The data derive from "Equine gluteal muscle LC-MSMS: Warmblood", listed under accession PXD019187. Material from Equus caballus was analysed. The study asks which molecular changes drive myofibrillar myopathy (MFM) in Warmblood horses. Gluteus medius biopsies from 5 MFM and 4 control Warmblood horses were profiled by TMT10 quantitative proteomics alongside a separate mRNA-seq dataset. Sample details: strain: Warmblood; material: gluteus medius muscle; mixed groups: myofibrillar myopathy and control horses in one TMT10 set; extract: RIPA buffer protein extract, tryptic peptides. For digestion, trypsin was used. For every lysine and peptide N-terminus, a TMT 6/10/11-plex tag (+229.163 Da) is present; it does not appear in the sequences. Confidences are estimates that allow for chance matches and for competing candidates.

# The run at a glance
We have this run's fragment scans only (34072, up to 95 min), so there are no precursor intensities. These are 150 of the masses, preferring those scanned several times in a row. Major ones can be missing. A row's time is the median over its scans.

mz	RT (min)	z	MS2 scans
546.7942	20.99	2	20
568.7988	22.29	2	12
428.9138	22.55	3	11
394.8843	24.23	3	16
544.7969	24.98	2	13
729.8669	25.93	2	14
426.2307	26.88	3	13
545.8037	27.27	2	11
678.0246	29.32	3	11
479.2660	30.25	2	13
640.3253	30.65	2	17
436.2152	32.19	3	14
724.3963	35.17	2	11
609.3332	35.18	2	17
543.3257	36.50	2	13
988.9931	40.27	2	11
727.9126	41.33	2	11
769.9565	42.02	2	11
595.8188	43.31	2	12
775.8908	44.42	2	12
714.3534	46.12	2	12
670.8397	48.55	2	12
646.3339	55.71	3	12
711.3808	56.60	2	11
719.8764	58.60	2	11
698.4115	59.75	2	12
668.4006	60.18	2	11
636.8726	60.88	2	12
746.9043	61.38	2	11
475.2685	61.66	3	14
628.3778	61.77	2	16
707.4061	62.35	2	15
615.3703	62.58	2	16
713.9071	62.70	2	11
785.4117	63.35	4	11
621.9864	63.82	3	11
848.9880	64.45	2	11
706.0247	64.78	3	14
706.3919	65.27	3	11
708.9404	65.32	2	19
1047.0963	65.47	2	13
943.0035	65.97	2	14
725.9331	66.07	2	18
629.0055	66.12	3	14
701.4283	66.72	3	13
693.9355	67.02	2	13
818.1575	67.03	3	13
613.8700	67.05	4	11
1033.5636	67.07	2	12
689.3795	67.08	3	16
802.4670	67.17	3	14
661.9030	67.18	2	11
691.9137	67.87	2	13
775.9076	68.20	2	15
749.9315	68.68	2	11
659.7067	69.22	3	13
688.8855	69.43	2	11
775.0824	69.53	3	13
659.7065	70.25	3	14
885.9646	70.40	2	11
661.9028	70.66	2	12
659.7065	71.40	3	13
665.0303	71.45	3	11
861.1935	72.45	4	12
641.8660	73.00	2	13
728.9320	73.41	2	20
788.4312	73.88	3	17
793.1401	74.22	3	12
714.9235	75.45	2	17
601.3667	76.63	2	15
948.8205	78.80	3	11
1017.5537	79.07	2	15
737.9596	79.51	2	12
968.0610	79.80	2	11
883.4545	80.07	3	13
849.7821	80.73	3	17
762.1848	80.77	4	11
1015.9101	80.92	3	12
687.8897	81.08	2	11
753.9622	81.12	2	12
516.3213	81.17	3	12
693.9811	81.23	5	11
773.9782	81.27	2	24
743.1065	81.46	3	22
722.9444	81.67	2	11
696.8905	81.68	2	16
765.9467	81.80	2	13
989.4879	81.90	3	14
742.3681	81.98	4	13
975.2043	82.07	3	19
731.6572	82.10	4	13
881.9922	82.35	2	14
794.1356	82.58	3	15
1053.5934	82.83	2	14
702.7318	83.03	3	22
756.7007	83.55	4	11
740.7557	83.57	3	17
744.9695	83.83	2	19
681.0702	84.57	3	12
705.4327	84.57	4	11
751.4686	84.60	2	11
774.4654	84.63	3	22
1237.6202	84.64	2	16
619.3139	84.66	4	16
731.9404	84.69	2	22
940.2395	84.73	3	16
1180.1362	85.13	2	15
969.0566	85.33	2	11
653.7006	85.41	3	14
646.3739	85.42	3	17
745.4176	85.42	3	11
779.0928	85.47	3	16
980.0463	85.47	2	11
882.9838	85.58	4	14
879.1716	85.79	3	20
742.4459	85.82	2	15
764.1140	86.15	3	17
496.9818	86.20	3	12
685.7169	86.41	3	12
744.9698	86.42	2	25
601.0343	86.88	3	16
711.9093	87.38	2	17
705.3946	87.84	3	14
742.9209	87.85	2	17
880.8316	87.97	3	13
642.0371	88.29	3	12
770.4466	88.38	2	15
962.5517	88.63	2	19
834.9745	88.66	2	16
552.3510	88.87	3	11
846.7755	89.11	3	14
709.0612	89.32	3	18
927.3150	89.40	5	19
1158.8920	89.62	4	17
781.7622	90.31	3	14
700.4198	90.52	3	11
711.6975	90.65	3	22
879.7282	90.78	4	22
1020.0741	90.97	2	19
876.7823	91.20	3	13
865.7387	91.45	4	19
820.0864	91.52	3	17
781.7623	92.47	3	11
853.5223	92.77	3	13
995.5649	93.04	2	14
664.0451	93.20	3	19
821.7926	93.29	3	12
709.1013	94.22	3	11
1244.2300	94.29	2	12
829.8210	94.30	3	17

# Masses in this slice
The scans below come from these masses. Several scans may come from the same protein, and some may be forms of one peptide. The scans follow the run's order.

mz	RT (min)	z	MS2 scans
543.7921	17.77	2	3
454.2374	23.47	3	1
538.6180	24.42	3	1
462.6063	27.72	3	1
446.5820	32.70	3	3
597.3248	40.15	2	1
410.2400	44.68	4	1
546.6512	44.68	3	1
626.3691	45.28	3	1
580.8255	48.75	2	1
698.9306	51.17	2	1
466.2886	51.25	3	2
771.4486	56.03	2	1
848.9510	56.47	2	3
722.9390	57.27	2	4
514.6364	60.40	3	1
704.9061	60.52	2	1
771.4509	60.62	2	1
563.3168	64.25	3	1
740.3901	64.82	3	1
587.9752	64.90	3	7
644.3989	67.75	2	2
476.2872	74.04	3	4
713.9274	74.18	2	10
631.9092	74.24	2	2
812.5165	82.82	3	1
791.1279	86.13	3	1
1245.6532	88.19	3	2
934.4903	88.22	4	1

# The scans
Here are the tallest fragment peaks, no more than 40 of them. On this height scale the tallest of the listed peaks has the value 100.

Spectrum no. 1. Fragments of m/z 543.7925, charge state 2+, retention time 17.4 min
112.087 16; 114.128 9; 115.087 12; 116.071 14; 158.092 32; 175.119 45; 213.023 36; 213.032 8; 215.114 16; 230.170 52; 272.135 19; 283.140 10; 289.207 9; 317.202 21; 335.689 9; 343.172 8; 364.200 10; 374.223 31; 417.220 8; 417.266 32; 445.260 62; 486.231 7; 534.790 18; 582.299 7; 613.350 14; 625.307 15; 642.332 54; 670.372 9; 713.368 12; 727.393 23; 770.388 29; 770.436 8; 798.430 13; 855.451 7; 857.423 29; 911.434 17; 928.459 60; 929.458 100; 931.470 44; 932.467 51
Ions assigned:
445.26 b3
642.33 y8
230.17 whole tag
175.12 y1
417.27 a3
158.09 y1-NH3
374.22 b2
770.39 y10
727.39 b7
317.20 b1
272.14 y3-NH3
534.79 p-H2O++
112.09 imm R-NH3
215.11 y2-NH3
625.31 y8-NH3
613.35 b5
798.43 b8
713.37 y9
283.14 int(PAGG)
289.21 a1
670.37 b6
343.17 y4-NH3
417.22 y5
770.44 a8
855.45 b9
Candidate: SGAPAGGAGGR
Match confidence: firm
From: T-complex protein 1 subunit delta (CCT4, F6Z6Q7)

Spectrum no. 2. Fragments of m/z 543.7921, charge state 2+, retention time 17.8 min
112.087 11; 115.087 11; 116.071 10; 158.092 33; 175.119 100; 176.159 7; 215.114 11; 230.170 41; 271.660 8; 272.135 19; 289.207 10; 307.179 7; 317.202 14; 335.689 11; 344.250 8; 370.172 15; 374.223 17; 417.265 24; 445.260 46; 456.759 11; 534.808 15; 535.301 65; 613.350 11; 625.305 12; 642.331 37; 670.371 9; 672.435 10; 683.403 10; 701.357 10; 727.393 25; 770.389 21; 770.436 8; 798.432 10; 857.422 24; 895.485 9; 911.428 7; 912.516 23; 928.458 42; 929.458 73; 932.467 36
Same precursor as scan 1 and at about the same time. The peaks in common include that scan's b3, b5, b6, b7, b8, y1, y8 and y10.
Ions assigned:
175.12 y1
445.26 b3
230.17 whole tag
642.33 y8
158.09 y1-NH3
727.39 b7
417.27 a3
770.39 y10
272.14 y3-NH3
374.22 b2
317.20 b1
625.31 y8-NH3
112.09 imm R-NH3
215.11 y2-NH3
613.35 b5
289.21 a1
798.43 b8
670.37 b6
770.44 a8
Candidate: SGAPAGGAGGR
Match confidence: firm
From: T-complex protein 1 subunit delta (CCT4, F6Z6Q7)

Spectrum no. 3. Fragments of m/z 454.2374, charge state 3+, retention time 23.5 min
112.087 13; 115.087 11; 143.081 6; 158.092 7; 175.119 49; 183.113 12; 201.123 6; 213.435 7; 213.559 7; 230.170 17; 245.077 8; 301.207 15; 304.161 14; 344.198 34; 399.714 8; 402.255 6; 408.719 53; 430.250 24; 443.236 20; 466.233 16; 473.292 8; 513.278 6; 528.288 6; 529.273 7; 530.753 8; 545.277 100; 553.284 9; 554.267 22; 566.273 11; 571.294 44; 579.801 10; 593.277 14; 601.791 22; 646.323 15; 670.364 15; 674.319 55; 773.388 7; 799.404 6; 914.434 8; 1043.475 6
Ions assigned:
545.28 b3
674.32 b4
408.72 y6++
175.12 y1
571.29 y4-NH3
344.20 y5++
430.25 b2
443.24 y3-NH3
230.17 whole tag
466.23 y7++
301.21 b1
646.32 a4
670.36 y5-NH3
304.16 y2
112.09 imm R-NH3
914.43 y7-NH3
399.71 y6-H2O++
530.75 y8++
245.08 int(ED)
158.09 y1-NH3
529.27 b7++
773.39 b5
402.26 a2
1043.48 y8-NH3
513.28 int(EVQR)
799.40 y6-NH3
Candidate: AEDEVQRER
Match confidence: firm
From: Heat shock protein family A (Hsp70) member 1B (HSPA1B, A0A9L0T578)

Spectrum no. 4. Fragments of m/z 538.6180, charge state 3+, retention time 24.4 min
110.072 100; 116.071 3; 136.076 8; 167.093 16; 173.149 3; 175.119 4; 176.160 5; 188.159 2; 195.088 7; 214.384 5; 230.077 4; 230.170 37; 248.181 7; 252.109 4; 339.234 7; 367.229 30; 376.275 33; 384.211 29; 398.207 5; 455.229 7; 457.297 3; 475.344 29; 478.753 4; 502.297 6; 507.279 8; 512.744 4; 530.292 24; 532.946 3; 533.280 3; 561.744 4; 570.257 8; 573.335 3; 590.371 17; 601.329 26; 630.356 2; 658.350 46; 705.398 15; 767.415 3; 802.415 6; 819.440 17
Ions assigned:
110.07 imm H
658.35 b4
230.17 whole tag
376.28 y1
367.23 b1
475.34 y2
601.33 b3
530.29 b2
819.44 y5
590.37 y3
167.09 int(GH-CO)
705.40 y4
136.08 imm Y
570.26 b8++
339.23 a1
455.23 b6++
195.09 int(GH)
502.30 a2
802.42 y5-NH3
398.21 b5++
512.74 b7++
252.11 int(HN)
478.75 y6++
561.74 b8-NH3++
230.08 int(ND)
533.28 p-NH3+++ isotope
573.34 a3
532.95 p-NH3+++
630.36 a4
Candidate: HYAGHNDDVK
Match confidence: firm
From: EMAP like 1 (EML1, A0A3Q2I5D1)

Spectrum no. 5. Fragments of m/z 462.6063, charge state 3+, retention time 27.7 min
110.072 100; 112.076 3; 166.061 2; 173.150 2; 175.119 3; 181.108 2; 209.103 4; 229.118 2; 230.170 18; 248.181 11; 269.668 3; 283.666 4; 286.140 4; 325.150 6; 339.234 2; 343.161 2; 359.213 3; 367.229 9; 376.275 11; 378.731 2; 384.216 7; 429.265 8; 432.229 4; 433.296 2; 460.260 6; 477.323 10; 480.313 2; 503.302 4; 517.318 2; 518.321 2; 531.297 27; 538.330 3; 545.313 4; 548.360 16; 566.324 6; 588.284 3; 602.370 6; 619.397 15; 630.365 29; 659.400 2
Ions assigned:
110.07 imm H
630.37 b4
531.30 b3
230.17 whole tag
548.36 y3
619.40 y4
376.28 y1
477.32 y2
384.22 b5++
602.37 y4-NH3
460.26 b2
209.10 int(HA)
503.30 a3
359.21 b1
181.11 int(HA-CO)
378.73 y5++
Candidate: ETAVHAATK
Match confidence: firm
From: EMAP like 1 (EML1, A0A3Q2I5D1)

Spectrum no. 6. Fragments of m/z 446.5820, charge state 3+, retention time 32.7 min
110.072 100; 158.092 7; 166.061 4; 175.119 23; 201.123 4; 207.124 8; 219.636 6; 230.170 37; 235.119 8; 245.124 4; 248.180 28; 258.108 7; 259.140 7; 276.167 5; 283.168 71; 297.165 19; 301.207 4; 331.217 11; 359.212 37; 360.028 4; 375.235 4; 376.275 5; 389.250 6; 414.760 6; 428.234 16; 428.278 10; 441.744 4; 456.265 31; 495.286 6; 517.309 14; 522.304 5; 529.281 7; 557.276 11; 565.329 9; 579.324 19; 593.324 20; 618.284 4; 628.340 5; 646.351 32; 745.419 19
Ions assigned:
110.07 imm H
230.17 whole tag
359.21 b1
646.35 y5
456.27 b2
175.12 y1
593.32 b3
297.17 b3++
745.42 y6
517.31 y4
331.22 a1
565.33 a3
207.12 int(PH-CO)
235.12 int(PH)
259.14 y2-NH3
158.09 y1-NH3
258.11 int(EQ)
389.25 y3
276.17 y2
628.34 y5-H2O
441.74 y7++
Candidate: EPHVEQITR
Match confidence: firm
From: Peroxynitrite isomerase THAP4 (THAP4, A0A9L0STD9)

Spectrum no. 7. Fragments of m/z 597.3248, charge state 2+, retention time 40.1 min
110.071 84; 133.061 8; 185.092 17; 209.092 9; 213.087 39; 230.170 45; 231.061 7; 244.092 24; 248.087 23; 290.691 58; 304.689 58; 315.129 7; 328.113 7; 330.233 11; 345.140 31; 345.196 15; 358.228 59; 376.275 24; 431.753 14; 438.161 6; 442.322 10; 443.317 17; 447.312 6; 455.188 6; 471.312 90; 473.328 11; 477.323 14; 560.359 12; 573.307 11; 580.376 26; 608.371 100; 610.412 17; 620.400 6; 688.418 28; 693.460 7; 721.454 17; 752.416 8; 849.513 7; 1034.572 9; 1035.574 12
Ions assigned:
608.37 b3
471.31 b2
110.07 imm H
358.23 b1
230.17 whole tag
213.09 int(PD)
345.14 y3
580.38 a3
248.09 y2
721.45 b4
443.32 a2
185.09 int(PD-CO)
330.23 a1
133.06 y1
231.06 y2-NH3
693.46 a4
849.51 b5
328.11 y3-NH3
455.19 y4-H2O
Candidate: QIHIQPDN
Match confidence: firm
From: F-actin-capping protein subunit beta (CAPZB, A0A3Q2HL82)

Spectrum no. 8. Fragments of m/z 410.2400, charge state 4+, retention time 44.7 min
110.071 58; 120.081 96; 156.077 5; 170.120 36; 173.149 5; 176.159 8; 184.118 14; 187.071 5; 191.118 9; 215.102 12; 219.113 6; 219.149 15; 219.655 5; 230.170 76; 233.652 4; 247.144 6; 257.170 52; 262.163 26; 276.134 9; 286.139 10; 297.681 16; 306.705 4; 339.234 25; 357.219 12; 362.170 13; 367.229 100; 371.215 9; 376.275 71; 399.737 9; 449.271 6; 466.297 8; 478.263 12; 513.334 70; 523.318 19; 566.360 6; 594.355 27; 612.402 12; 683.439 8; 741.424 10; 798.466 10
Ions assigned:
367.23 b1
120.08 imm F
230.17 whole tag
376.28 y1
513.33 y2
110.07 imm H
257.17 y2++
594.36 b4
262.16 b3++
339.23 a1
523.32 b3
297.68 b4++
219.15 int(FV-CO)
184.12 b1++
362.17 int(FVD)
478.26 b7++
215.10 int(VD)
612.40 y3
798.47 y5
286.14 int(VDA)
741.42 b5
191.12 int(AF-CO)
276.13 int(GAF)
371.22 b5++
399.74 y5++
683.44 y4
466.30 b2
449.27 y6++
219.11 int(AF)
247.14 int(FV)
566.36 a4
187.07 int(DA)
306.71 y3++
233.65 b2++
Candidate: HVGAFVDAVHK
Match confidence: firm
From: Uroporphyrinogen decarboxylase (UROD, A0A3Q2I0X0)

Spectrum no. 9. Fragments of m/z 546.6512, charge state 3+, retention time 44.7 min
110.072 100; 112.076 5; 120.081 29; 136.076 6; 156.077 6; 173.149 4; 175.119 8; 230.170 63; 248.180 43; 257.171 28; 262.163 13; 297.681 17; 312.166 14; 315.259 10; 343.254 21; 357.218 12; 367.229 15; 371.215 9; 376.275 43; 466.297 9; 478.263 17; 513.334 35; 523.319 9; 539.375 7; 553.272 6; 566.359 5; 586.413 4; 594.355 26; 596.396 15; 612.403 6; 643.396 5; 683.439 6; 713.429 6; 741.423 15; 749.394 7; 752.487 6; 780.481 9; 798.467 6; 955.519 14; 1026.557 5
Same neutral mass as scan 8, at another charge and at about the same time. Shared peaks include that scan's b5++, b7++, y1, y2, y2++, y3, y4 and y5.
Ions assigned:
110.07 imm H
230.17 whole tag
376.28 y1
513.33 y2
120.08 imm F
257.17 y2++
594.36 b4
478.26 b7++
297.68 b4++
741.42 b5
367.23 b1
955.52 b7
262.16 b3++
466.30 b2
523.32 b3
371.22 b5++
612.40 y3
713.43 a5
683.44 y4
798.47 y5
1026.56 b8
566.36 a4
Candidate: HVGAFVDAVHK
Match confidence: firm
From: Uroporphyrinogen decarboxylase (UROD, A0A3Q2I0X0)

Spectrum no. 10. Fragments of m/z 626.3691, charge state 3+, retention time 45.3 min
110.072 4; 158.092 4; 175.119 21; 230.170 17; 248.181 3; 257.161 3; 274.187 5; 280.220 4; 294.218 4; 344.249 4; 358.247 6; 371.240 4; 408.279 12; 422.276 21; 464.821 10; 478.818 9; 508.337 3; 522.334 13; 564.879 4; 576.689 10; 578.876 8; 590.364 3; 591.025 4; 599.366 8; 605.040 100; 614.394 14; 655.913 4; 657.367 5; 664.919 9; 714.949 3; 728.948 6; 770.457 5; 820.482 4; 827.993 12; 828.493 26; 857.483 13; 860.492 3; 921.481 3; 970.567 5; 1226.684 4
Ions assigned:
605.04 p-CH4SO+++
175.12 y1
422.28 b3++
230.17 whole tag
614.39 b7++
522.33 b5++
857.48 y8-CH4SO
478.82 b4++
664.92 b8++
578.88 b6++
728.95 b9++
358.25 b2++
657.37 y6-CH4SO
970.57 y9-CH4SO
274.19 y2
158.09 y1-NH3
655.91 b8-H2O++
294.22 b1++
1226.68 y11-CH4SO
257.16 y2-NH3
921.48 y8
Candidate: KQQISLATQM(ox)VR
Match confidence: firm
From: T-complex protein 1 subunit epsilon (CCT5, F6UH83)

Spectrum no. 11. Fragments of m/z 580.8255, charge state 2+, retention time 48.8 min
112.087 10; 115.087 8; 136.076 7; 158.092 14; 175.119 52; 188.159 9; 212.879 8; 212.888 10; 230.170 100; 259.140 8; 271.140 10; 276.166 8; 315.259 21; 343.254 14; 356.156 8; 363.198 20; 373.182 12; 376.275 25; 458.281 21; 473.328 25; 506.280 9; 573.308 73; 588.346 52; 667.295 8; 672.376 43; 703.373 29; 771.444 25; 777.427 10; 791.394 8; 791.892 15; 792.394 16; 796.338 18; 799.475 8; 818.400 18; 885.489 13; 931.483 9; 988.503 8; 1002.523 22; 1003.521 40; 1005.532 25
Ions assigned:
230.17 whole tag
573.31 b3
175.12 y1
588.35 y5
672.38 b4
703.37 y6
771.44 b5
458.28 b2
315.26 a1
818.40 y7
158.09 y1-NH3
343.25 b1
885.49 b6
373.18 y3-NH3
112.09 imm R-NH3
259.14 y2-NH3
276.17 y2
Candidate: IDDVVNTR
Match confidence: firm
From: T-complex protein 1 subunit delta (CCT4, F6Z6Q7)

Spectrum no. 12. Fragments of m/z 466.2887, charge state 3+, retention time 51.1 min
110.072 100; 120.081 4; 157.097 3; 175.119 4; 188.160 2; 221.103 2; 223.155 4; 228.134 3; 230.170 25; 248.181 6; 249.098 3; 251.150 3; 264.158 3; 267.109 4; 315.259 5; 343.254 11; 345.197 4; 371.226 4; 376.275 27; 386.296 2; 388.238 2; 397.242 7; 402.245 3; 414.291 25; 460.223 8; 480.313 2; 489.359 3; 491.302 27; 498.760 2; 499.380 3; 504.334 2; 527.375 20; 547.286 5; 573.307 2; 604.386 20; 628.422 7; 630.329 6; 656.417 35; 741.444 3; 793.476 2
Ions assigned:
110.07 imm H
656.42 b4
376.28 y1
491.30 y2
230.17 whole tag
414.29 b2
527.38 b3
604.39 y3
343.25 b1
397.24 b5++
628.42 a4
315.26 a1
371.23 y4++
223.16 int(HL-CO)
267.11 int(EH)
499.38 a3
251.15 int(HL)
249.10 int(EH-H2O)
741.44 y4
386.30 a2
388.24 b5-H2O++
793.48 b5
Candidate: IAIEHLDK
Match confidence: firm
From: T-complex protein 1 subunit epsilon (CCT5, F6UH83)

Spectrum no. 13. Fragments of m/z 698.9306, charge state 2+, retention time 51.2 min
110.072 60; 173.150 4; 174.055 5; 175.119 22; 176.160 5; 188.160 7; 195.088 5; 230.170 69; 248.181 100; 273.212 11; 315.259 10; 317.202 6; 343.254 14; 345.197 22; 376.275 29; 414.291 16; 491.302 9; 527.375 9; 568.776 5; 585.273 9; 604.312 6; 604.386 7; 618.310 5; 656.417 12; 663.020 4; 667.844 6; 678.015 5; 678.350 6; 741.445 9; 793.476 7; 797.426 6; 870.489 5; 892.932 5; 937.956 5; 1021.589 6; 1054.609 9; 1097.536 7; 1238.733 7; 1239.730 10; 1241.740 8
Same neutral mass as scan 12, at another charge and at about the same time. Recurring here: scan 12's b2, b3, b4, b5, y1, y2, y3 and y4.
Ions assigned:
230.17 whole tag
110.07 imm H
376.28 y1
414.29 b2
343.25 b1
656.42 b4
315.26 a1
741.45 y4
491.30 y2
1054.61 y7
527.38 b3
604.39 y3
793.48 b5
1021.59 b7
870.49 y5
Candidate: IAIEHLDK
Match confidence: firm
From: T-complex protein 1 subunit epsilon (CCT5, F6UH83)

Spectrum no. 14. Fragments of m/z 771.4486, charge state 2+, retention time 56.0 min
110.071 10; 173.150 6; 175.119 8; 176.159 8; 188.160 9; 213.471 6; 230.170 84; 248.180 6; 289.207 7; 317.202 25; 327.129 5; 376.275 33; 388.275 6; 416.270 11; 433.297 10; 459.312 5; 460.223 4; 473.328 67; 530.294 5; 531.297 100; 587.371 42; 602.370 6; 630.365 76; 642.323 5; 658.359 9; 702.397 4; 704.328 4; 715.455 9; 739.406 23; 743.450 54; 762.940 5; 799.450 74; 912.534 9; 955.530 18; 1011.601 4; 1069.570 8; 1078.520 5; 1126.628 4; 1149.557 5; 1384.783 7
Ions assigned:
531.30 b3
230.17 whole tag
630.37 b4
799.45 y5
473.33 y2
743.45 b5
587.37 y3
376.28 y1
317.20 b1
955.53 b7
416.27 b2
912.53 y6
715.46 a5
1069.57 b8
289.21 a1
602.37 a4
388.28 a2
327.13 int(PDN)
762.94 p-NH3++
702.40 y4
1126.63 y8
1011.60 y7
Candidate: SVDVIPDNPK
Match confidence: firm
From: F-actin-capping protein subunit beta (CAPZB, A0A3Q2HL82)

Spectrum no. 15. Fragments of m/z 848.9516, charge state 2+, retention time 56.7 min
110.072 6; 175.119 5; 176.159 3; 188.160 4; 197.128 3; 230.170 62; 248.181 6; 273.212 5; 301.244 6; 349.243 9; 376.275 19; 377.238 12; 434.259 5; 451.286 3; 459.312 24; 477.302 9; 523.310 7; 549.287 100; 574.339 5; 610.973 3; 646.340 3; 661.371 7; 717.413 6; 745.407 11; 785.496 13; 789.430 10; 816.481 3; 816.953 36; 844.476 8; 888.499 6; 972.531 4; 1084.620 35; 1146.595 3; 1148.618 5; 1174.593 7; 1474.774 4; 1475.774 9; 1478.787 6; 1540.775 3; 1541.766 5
Ions assigned:
549.29 b3
230.17 whole tag
816.95 p-CH4SO++
1084.62 y8-CH4SO
459.31 y2-CH4SO
376.28 y1
377.24 b1
745.41 b5
789.43 y5-CH4SO
349.24 a1
844.48 b6
661.37 y4-CH4SO
1174.59 b9
523.31 y2
888.50 y6-CH4SO
717.41 a5
574.34 y3-CH4SO
1148.62 y8
434.26 b2
972.53 b7
816.48 a6
1146.60 a9
646.34 b4
Candidate: FGDPVVQSDM(ox)K
Match confidence: firm
From: Heat shock protein family A (Hsp70) member 1B (HSPA1B, A0A9L0T578)

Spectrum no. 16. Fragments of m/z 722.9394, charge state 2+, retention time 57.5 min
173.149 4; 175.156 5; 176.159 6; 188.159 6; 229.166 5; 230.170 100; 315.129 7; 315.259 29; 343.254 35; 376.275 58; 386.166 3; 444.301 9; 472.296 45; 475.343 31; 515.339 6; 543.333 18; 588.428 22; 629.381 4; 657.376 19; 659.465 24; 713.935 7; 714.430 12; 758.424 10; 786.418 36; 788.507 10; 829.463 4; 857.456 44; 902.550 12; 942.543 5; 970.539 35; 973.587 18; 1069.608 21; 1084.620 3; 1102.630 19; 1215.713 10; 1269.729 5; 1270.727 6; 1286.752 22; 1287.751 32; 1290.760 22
Ions assigned:
230.17 whole tag
376.28 y1
472.30 b2
343.25 b1
970.54 b7
475.34 y2
315.26 a1
1069.61 b8
1102.63 y8
973.59 y7
714.43 p-NH3++
444.30 a2
713.94 p-H2O++
1084.62 y8-H2O
Candidate: LELDGGRVK
Match confidence: speculative
Could also be: LNEREVVK (speculative)
Another sequence also explains some of the peaks.
From: Neurexin-3 (NRXN3, A0A3Q2GUE3), if the peptide is right

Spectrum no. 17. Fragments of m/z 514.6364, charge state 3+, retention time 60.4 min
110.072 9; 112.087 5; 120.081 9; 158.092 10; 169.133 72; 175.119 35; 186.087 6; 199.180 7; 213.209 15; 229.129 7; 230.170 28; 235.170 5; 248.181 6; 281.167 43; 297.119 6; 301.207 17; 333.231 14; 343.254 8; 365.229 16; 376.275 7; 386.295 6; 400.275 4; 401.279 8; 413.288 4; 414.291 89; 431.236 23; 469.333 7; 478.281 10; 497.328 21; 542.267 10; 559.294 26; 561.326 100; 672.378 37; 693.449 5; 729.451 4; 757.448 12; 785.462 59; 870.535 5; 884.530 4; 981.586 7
Ions assigned:
561.33 b3
414.29 b2
785.46 y7
672.38 y6
175.12 y1
230.17 whole tag
559.29 y5
431.24 y4
497.33 b3-CH4SO
301.21 b1
757.45 b5
542.27 y5-NH3
158.09 y1-NH3
981.59 y9
229.13 y2-NH3
186.09 int(QG)
386.30 a2
112.09 imm R-NH3
870.54 b6
693.45 b5-CH4SO
729.45 a5
884.53 y8
Candidate: ALM(ox)PVLLQGQAR
Match confidence: firm
From: Phosphatidylserine lipase ABHD16A (ABHD16A, A0A9L0RAZ9)

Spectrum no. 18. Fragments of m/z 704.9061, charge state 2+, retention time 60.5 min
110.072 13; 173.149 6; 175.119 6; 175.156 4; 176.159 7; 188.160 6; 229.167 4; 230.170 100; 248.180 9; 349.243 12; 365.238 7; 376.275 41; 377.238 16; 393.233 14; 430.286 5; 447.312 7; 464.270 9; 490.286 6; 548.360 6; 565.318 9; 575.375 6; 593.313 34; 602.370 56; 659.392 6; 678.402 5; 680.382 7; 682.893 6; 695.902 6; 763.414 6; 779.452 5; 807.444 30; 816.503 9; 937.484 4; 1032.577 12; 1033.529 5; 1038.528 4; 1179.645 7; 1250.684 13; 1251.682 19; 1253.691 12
Ions assigned:
230.17 whole tag
602.37 y3
376.28 y1
593.31 b3
807.44 b5
377.24 b1
1032.58 y7
349.24 a1
464.27 b2
565.32 a3
816.50 y5
695.90 p-H2O++
779.45 a5
Candidate: FSELTPEK
Match confidence: firm
From: T-complex protein 1 subunit epsilon (CCT5, F6UH83)
Looks chimeric with: TFTTQETITNAETAK, charge 3, m/z 705.38; its peaks: y2 447.31, y3 548.36, b4 680.38, b6 937.48, b7 1038.53

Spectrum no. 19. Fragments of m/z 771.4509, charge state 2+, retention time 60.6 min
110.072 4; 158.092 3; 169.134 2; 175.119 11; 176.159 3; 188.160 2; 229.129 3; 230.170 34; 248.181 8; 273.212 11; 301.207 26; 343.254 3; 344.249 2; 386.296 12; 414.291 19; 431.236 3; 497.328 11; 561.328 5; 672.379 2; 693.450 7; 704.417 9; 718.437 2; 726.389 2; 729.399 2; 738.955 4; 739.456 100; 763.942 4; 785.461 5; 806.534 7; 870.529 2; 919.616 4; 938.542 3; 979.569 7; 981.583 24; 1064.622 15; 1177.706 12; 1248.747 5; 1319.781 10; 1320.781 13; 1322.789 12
The same neutral mass as scan 17, in a different charge state and at about the same time. The peaks in common include scan 17's b2, b3, b6, y1, y4, y6, y7 and y9.
Ions assigned:
739.46 p-CH4SO++
230.17 whole tag
301.21 b1
981.58 y9
414.29 b2
1064.62 y10-CH4SO
1177.71 y11-CH4SO
386.30 a2
497.33 b3-CH4SO
273.21 a1
175.12 y1
693.45 b5-CH4SO
806.53 b6-CH4SO
785.46 y7
561.33 b3
919.62 b7-CH4SO
431.24 y4
229.13 y2-NH3
158.09 y1-NH3
870.53 b6
672.38 y6
Candidate: ALM(ox)PVLLQGQAR
Match confidence: firm
From: Phosphatidylserine lipase ABHD16A (ABHD16A, A0A9L0RAZ9)

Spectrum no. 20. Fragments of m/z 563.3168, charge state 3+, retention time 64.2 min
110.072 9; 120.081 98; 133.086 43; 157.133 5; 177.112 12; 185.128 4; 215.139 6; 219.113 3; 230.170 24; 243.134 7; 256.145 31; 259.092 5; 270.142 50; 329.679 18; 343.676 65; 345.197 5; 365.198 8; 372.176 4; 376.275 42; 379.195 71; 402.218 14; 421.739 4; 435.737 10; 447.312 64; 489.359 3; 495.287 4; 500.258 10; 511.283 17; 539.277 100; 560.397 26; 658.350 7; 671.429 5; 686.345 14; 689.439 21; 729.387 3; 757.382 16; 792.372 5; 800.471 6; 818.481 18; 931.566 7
Ions assigned:
539.28 b3
120.08 imm F
379.20 b5++
343.68 b4++
447.31 y2
270.14 b3++
376.28 y1
560.40 y3
230.17 whole tag
689.44 y4
818.48 y5
511.28 a3
757.38 b5
402.22 b2
686.35 b4
500.26 b7++
435.74 b6++
110.07 imm H
243.13 int(LE)
931.57 y6
658.35 a4
215.14 int(LE-CO)
800.47 y5-H2O
157.13 int(AL-CO)
345.20 b1
671.43 y4-H2O
259.09 int(EE)
372.18 int(LEE)
185.13 int(AL)
729.39 a5
219.11 int(FA)
Candidate: DGHFALEELAK
Match confidence: firm
From: Uroporphyrinogen decarboxylase (UROD, A0A3Q2I0X0)

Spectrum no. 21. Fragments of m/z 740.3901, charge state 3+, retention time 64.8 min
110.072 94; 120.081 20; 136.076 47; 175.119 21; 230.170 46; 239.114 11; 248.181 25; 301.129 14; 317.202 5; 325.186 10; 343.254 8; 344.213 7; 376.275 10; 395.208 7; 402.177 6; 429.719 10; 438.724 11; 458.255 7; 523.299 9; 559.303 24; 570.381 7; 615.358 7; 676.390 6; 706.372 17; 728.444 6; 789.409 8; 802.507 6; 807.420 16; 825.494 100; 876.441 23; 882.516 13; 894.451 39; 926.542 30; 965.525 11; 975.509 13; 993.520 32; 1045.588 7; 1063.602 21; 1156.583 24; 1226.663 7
Ions assigned:
825.49 y7
110.07 imm H
136.08 imm Y
230.17 whole tag
894.45 b6
993.52 b7
926.54 y8
559.30 b3
1156.58 b8
876.44 b6-H2O
1063.60 y9
175.12 y1
120.08 imm F
706.37 b4
807.42 b5
301.13 int(YH)
975.51 b7-H2O
239.11 int(HT)
965.53 a7
325.19 int(PLN)
523.30 y9-H2O++
789.41 b5-H2O
1045.59 y9-H2O
458.26 b2
615.36 y5
1226.66 y10
344.21 b1
402.18 int(YHT)
728.44 y6
Candidate: NNTFTSVYHTPLNLNVR
Match confidence: firm
From: Nebulin-related-anchoring protein (NRAP, A0A3Q2HEC4)

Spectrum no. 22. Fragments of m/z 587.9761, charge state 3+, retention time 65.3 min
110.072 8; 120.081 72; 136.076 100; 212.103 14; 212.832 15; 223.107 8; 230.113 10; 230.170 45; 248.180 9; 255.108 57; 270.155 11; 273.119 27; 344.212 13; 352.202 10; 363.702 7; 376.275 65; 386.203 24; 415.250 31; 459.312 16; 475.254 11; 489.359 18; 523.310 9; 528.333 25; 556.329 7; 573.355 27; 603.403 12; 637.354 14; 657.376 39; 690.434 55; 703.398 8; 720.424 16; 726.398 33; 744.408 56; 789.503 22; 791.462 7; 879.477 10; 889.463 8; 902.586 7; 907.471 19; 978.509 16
Ions assigned:
136.08 imm Y
120.08 imm F
376.28 y1
744.41 b5
230.17 whole tag
657.38 b4
726.40 b5-H2O
415.25 b2
573.36 y3-CH4SO
528.33 b3
907.47 b6
459.31 y2-CH4SO
720.42 y4-CH4SO
978.51 b7
637.35 y3
344.21 b1
879.48 a6
523.31 y2
889.46 b6-H2O
791.46 y5-CH4SO
Candidate: NALESYAFNM(ox)K
Match confidence: firm
From: Heat shock protein family A (Hsp70) member 1B (HSPA1B, A0A9L0T578)

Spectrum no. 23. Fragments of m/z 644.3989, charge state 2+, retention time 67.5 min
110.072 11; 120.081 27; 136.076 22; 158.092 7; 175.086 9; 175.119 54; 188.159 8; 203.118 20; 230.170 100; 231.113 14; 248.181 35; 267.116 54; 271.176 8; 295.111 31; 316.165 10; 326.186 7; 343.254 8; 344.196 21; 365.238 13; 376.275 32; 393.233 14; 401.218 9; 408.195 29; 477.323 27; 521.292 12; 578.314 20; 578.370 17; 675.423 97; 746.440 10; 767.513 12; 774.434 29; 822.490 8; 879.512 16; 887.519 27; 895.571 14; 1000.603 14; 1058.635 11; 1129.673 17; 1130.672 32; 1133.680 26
Ions assigned:
230.17 whole tag
175.12 y1
774.43 b5
887.52 b6
136.08 imm Y
578.31 b3
393.23 b1
895.57 y8
1000.60 b7
365.24 a1
521.29 b2
767.51 y7
746.44 a5
271.18 y2-NH3
158.09 y1-NH3
Candidate: YQGPVLLIR
Match confidence: firm
From: Phosphatidylserine lipase ABHD16A (ABHD16A, A0A9L0RAZ9)

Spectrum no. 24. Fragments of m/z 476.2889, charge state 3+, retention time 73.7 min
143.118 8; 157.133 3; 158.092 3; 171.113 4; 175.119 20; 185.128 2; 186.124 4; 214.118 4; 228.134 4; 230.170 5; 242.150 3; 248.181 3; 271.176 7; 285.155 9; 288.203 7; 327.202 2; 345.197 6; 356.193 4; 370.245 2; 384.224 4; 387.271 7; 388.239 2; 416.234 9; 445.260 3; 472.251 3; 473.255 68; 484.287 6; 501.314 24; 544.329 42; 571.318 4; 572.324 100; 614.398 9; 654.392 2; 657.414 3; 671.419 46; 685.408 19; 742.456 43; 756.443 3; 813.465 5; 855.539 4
Ions assigned:
572.32 b4
473.26 b3
671.42 y6
742.46 y7
544.33 a4
501.31 y4
175.12 y1
685.41 b5
285.16 int(GLN)
614.40 y5
416.23 b2
143.12 int(GL-CO)
288.20 y2
387.27 y3
271.18 y2-NH3
345.20 b1
484.29 y4-NH3
813.47 b7
230.17 whole tag
855.54 y8
186.12 int(NV-CO)
356.19 int(AGLN)
228.13 int(LN)
384.22 int(GLNV)
171.11 int(GL)
214.12 int(NV)
157.13 int(IA-CO)
242.15 int(IAG)
445.26 a3
158.09 y1-NH3
657.41 a5
756.44 b6
388.24 a2
185.13 int(IA)
654.39 y6-NH3
370.25 y3-NH3
327.20 int(LNV)
Candidate: DAGVIAGLNVLR
Match confidence: firm
From: Heat shock protein family A (Hsp70) member 1B (HSPA1B, A0A9L0T578)

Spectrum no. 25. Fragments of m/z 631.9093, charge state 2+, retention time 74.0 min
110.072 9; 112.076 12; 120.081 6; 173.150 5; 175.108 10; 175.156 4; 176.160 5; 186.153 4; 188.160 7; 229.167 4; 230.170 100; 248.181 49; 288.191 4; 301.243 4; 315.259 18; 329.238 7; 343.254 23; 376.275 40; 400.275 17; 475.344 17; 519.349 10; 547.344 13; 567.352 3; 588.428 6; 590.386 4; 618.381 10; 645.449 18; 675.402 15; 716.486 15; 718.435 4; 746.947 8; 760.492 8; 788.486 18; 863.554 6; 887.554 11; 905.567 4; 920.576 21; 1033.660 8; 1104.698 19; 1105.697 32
Ions assigned:
230.17 whole tag
376.28 y1
343.25 b1
920.58 y7
315.26 a1
645.45 y4
788.49 b6
475.34 y2
400.28 b2
716.49 y5
675.40 b5
547.34 b3
887.55 b7
618.38 b4
519.35 a3
760.49 a6
588.43 y3
120.08 imm F
863.55 y6
590.39 a4
Candidate: LGFAGLVK
Match confidence: firm
From: T-complex protein 1 subunit epsilon (CCT5, F6UH83)

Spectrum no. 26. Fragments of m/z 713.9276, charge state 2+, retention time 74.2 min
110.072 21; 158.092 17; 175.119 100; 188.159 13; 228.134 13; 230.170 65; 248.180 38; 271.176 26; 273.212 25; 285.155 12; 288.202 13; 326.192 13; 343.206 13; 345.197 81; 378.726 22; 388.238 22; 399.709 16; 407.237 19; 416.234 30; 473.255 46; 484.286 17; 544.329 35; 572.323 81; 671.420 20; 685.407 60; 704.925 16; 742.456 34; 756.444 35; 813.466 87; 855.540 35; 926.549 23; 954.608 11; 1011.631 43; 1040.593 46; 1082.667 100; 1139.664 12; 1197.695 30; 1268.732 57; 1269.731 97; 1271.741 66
Same neutral mass as scan 24, in a different charge state. Shared peaks include scan 24's b5, b6, b7, y1, y2, y6, y7 and y8.
Ions assigned:
175.12 y1
1082.67 y11
813.47 b7
345.20 b1
572.32 b4
230.17 whole tag
685.41 b5
473.26 b3
1040.59 b9
1011.63 y10
855.54 y8
544.33 a4
756.44 b6
742.46 y7
416.23 b2
271.18 y2-NH3
926.55 b8
388.24 a2
671.42 y6
158.09 y1-NH3
484.29 y4-NH3
704.93 p-H2O++
288.20 y2
228.13 int(LN)
285.16 int(GLN)
1139.66 b10
954.61 y9
Candidate: DAGVIAGLNVLR
Match confidence: firm
From: Heat shock protein family A (Hsp70) member 1B (HSPA1B, A0A9L0T578)

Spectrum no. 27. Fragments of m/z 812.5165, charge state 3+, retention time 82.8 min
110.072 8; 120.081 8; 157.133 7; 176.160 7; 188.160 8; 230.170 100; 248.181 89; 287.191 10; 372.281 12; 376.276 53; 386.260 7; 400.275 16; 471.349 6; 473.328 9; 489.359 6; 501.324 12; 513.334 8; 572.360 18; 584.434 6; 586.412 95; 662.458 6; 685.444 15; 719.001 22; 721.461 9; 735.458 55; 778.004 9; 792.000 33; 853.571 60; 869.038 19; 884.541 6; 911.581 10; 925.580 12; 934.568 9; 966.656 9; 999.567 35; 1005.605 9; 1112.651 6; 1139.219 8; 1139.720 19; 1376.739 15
Ions assigned:
230.17 whole tag
586.41 y3
853.57 y6
735.46 b10++
376.28 y1
999.57 b8
792.00 b11++
719.00 y9++
869.04 b13++
572.36 b4
400.28 b2
685.44 b5
372.28 a2
925.58 b14++
501.32 b3
287.19 b1
473.33 a3
966.66 y7
884.54 b7
1112.65 b9
489.36 y2
471.35 y2-H2O
584.43 int(IKL)
662.46 y8++
Candidate: GITALQADIKLPGIPIK
Match confidence: firm
From: Polyribonucleotide nucleotidyltransferase 1, mitochondrial (PNPT1, F6TCK1)

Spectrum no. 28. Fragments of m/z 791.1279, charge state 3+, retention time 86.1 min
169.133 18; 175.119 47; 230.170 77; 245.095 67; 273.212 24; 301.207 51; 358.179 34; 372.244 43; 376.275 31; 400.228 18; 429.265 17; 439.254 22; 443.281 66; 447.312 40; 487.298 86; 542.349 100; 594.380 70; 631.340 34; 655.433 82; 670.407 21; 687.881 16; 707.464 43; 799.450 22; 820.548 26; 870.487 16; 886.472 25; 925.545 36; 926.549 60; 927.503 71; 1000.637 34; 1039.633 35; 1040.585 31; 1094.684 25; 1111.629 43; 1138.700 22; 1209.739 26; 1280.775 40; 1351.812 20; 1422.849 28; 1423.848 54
Ions assigned:
542.35 b3
230.17 whole tag
927.50 b7
594.38 y3
301.21 b1
707.46 y4
1111.63 b9
447.31 y2
358.18 int(PM(ox)I)
1000.64 y7-CH4SO
376.28 y1
1040.59 b8
820.55 y5
273.21 a1
799.45 b5
670.41 b4
429.27 b2
870.49 b6
Candidate: AQLQEAGLAPVPM(ox)IIFAK
Match confidence: firm
From: Uroporphyrinogen decarboxylase (UROD, A0A3Q2I0X0)
Looks chimeric with: AAAVLPILDLAQR, charge 2, m/z 790.48; its peaks: y1 175.12, b2 372.24, b3 443.28, y4 487.30, b5 655.43, y8 925.55

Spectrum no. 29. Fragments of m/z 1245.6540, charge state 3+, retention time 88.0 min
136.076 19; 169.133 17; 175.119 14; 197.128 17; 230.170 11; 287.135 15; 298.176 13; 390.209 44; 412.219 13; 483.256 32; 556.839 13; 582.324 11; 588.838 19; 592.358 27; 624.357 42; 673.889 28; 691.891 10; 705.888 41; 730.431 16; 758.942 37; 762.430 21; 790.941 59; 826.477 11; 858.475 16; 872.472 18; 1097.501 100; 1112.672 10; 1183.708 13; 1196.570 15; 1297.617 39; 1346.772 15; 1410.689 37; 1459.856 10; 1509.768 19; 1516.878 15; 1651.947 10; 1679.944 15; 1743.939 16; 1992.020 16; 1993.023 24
Ions assigned:
1097.50 y9
790.94 b10++
390.21 y3
624.36 b7++
705.89 b8++
1297.62 y11
1410.69 y12
483.26 int(PVTNA)
1993.02 y18 isotope
762.43 b9++
588.84 b6++
136.08 imm Y
1509.77 y13
872.47 b11++
169.13 int(PV-CO)
197.13 int(PV)
1743.94 b11
1992.02 y18
1679.94 b11-CH4SO
1346.77 b8-CH4SO
1196.57 y10
1516.88 b10-CH4SO
287.14 int(TNA)
175.12 y1
412.22 int(PVTN)
298.18 int(PVT)
1183.71 b7-CH4SO
582.32 int(PVTNAV)
230.17 whole tag
1112.67 b6-CH4SO
1459.86 b9-CH4SO
Candidate: M(ox)KEIAEAYLGYPVTNAVITVPAYFNDSQR
Match confidence: good
From: Heat shock protein family A (Hsp70) member 1B (HSPA1B, A0A9L0T578)

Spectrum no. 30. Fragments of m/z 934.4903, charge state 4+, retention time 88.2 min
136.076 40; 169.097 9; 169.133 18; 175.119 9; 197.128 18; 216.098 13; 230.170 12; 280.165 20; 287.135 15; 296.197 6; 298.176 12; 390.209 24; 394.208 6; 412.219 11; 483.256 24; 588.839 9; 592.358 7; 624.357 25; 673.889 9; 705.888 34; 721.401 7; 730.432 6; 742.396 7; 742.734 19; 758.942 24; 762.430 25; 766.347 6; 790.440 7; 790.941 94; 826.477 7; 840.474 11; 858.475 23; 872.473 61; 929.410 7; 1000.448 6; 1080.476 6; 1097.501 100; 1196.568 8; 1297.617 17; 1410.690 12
Same neutral mass as scan 29, in a different charge state and at about the same time. Shared peaks include scan 29's b10++, b11++, y1, y3, y9, y10, y11 and y12.
Ions assigned:
1097.50 y9
790.94 b10++
872.47 b11++
136.08 imm Y
705.89 b8++
762.43 b9++
624.36 b7++
390.21 y3
483.26 int(PVTNA)
280.17 int(PVT-H2O)
197.13 int(PV)
169.13 int(PV-CO)
1297.62 y11
287.14 int(TNA)
216.10 int(TN)
298.18 int(PVT)
230.17 whole tag
1410.69 y12
412.22 int(PVTN)
175.12 y1
169.10 int(PA)
588.84 b6++
1196.57 y10
929.41 y7
1080.48 y9-NH3
1000.45 y8
766.35 y6
Candidate: M(ox)KEIAEAYLGYPVTNAVITVPAYFNDSQR
Match confidence: firm
From: Heat shock protein family A (Hsp70) member 1B (HSPA1B, A0A9L0T578)

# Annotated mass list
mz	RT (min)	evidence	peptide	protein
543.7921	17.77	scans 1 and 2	SGAPAGGAGGR	CCT4
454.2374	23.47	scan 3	AEDEVQRER	HSPA1B
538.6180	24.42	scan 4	HYAGHNDDVK	EML1
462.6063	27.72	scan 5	ETAVHAATK	EML1
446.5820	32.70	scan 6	EPHVEQITR	THAP4
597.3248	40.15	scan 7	QIHIQPDN	CAPZB
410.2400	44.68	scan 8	HVGAFVDAVHK	UROD
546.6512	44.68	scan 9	HVGAFVDAVHK	UROD
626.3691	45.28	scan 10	KQQISLATQM(ox)VR	CCT5
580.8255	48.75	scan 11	IDDVVNTR	CCT4
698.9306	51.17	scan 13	IAIEHLDK	CCT5
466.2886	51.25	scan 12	IAIEHLDK	CCT5
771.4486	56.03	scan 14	SVDVIPDNPK	CAPZB
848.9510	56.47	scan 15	FGDPVVQSDM(ox)K	HSPA1B
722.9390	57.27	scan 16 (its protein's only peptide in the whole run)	LELDGGRVK (only a guess)	NRXN3, if the peptide is right (rests on one peptide)
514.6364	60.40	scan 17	ALM(ox)PVLLQGQAR	ABHD16A
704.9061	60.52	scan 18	FSELTPEK	CCT5
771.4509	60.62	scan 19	ALM(ox)PVLLQGQAR	ABHD16A
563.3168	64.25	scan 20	DGHFALEELAK	UROD
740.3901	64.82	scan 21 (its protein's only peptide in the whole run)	NNTFTSVYHTPLNLNVR	NRAP (rests on one peptide)
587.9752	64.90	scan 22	NALESYAFNM(ox)K	HSPA1B
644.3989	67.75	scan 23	YQGPVLLIR	ABHD16A
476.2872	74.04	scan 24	DAGVIAGLNVLR	HSPA1B
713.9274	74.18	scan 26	DAGVIAGLNVLR	HSPA1B
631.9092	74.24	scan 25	LGFAGLVK	CCT5
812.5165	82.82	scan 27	GITALQADIKLPGIPIK	PNPT1
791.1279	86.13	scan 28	AQLQEAGLAPVPM(ox)IIFAK	UROD
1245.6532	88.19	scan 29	M(ox)KEIAEAYLGYPVTNAVITVPAYFNDSQR	HSPA1B
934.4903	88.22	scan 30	M(ox)KEIAEAYLGYPVTNAVITVPAYFNDSQR	HSPA1B

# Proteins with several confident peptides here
- Scans 1, 2 and 11: 2 peptides of T-complex protein 1 subunit delta (CCT4, F6Z6Q7). These scans cover residues 9-19 and 532-539 of its 539 residues.
- Scans 3, 15, 22, 24, 26, 29 and 30: 5 peptides of Heat shock protein family A (Hsp70) member 1B (HSPA1B, A0A9L0T578). These scans cover residues 78-88, 147-175, 180-191, 547-555 and 560-570 of its 661 residues.
- Scans 4 and 5: 2 peptides of EMAP like 1 (EML1, A0A3Q2I5D1). These scans cover residues 89-97 and 236-245 of its 843 residues.
- Scans 7 and 14: 2 peptides of F-actin-capping protein subunit beta (CAPZB, A0A3Q2HL82). These scans cover residues 245-254 and 270-277 of its 277 residues.
- Scans 8, 9, 20 and 28: 3 peptides of Uroporphyrinogen decarboxylase (UROD, A0A3Q2I0X0). These scans cover residues 338-366 and 441-451 of its 459 residues.
- Scans 10, 12, 13, 18 and 25: 4 peptides of T-complex protein 1 subunit epsilon (CCT5, F6UH83). These scans cover residues 143-150, 345-360 and 514-525 of its 541 residues.
- Scans 17, 19 and 23: 2 peptides of Phosphatidylserine lipase ABHD16A (ABHD16A, A0A9L0RAZ9). These scans cover residues 232-243 and 418-426 of its 591 residues.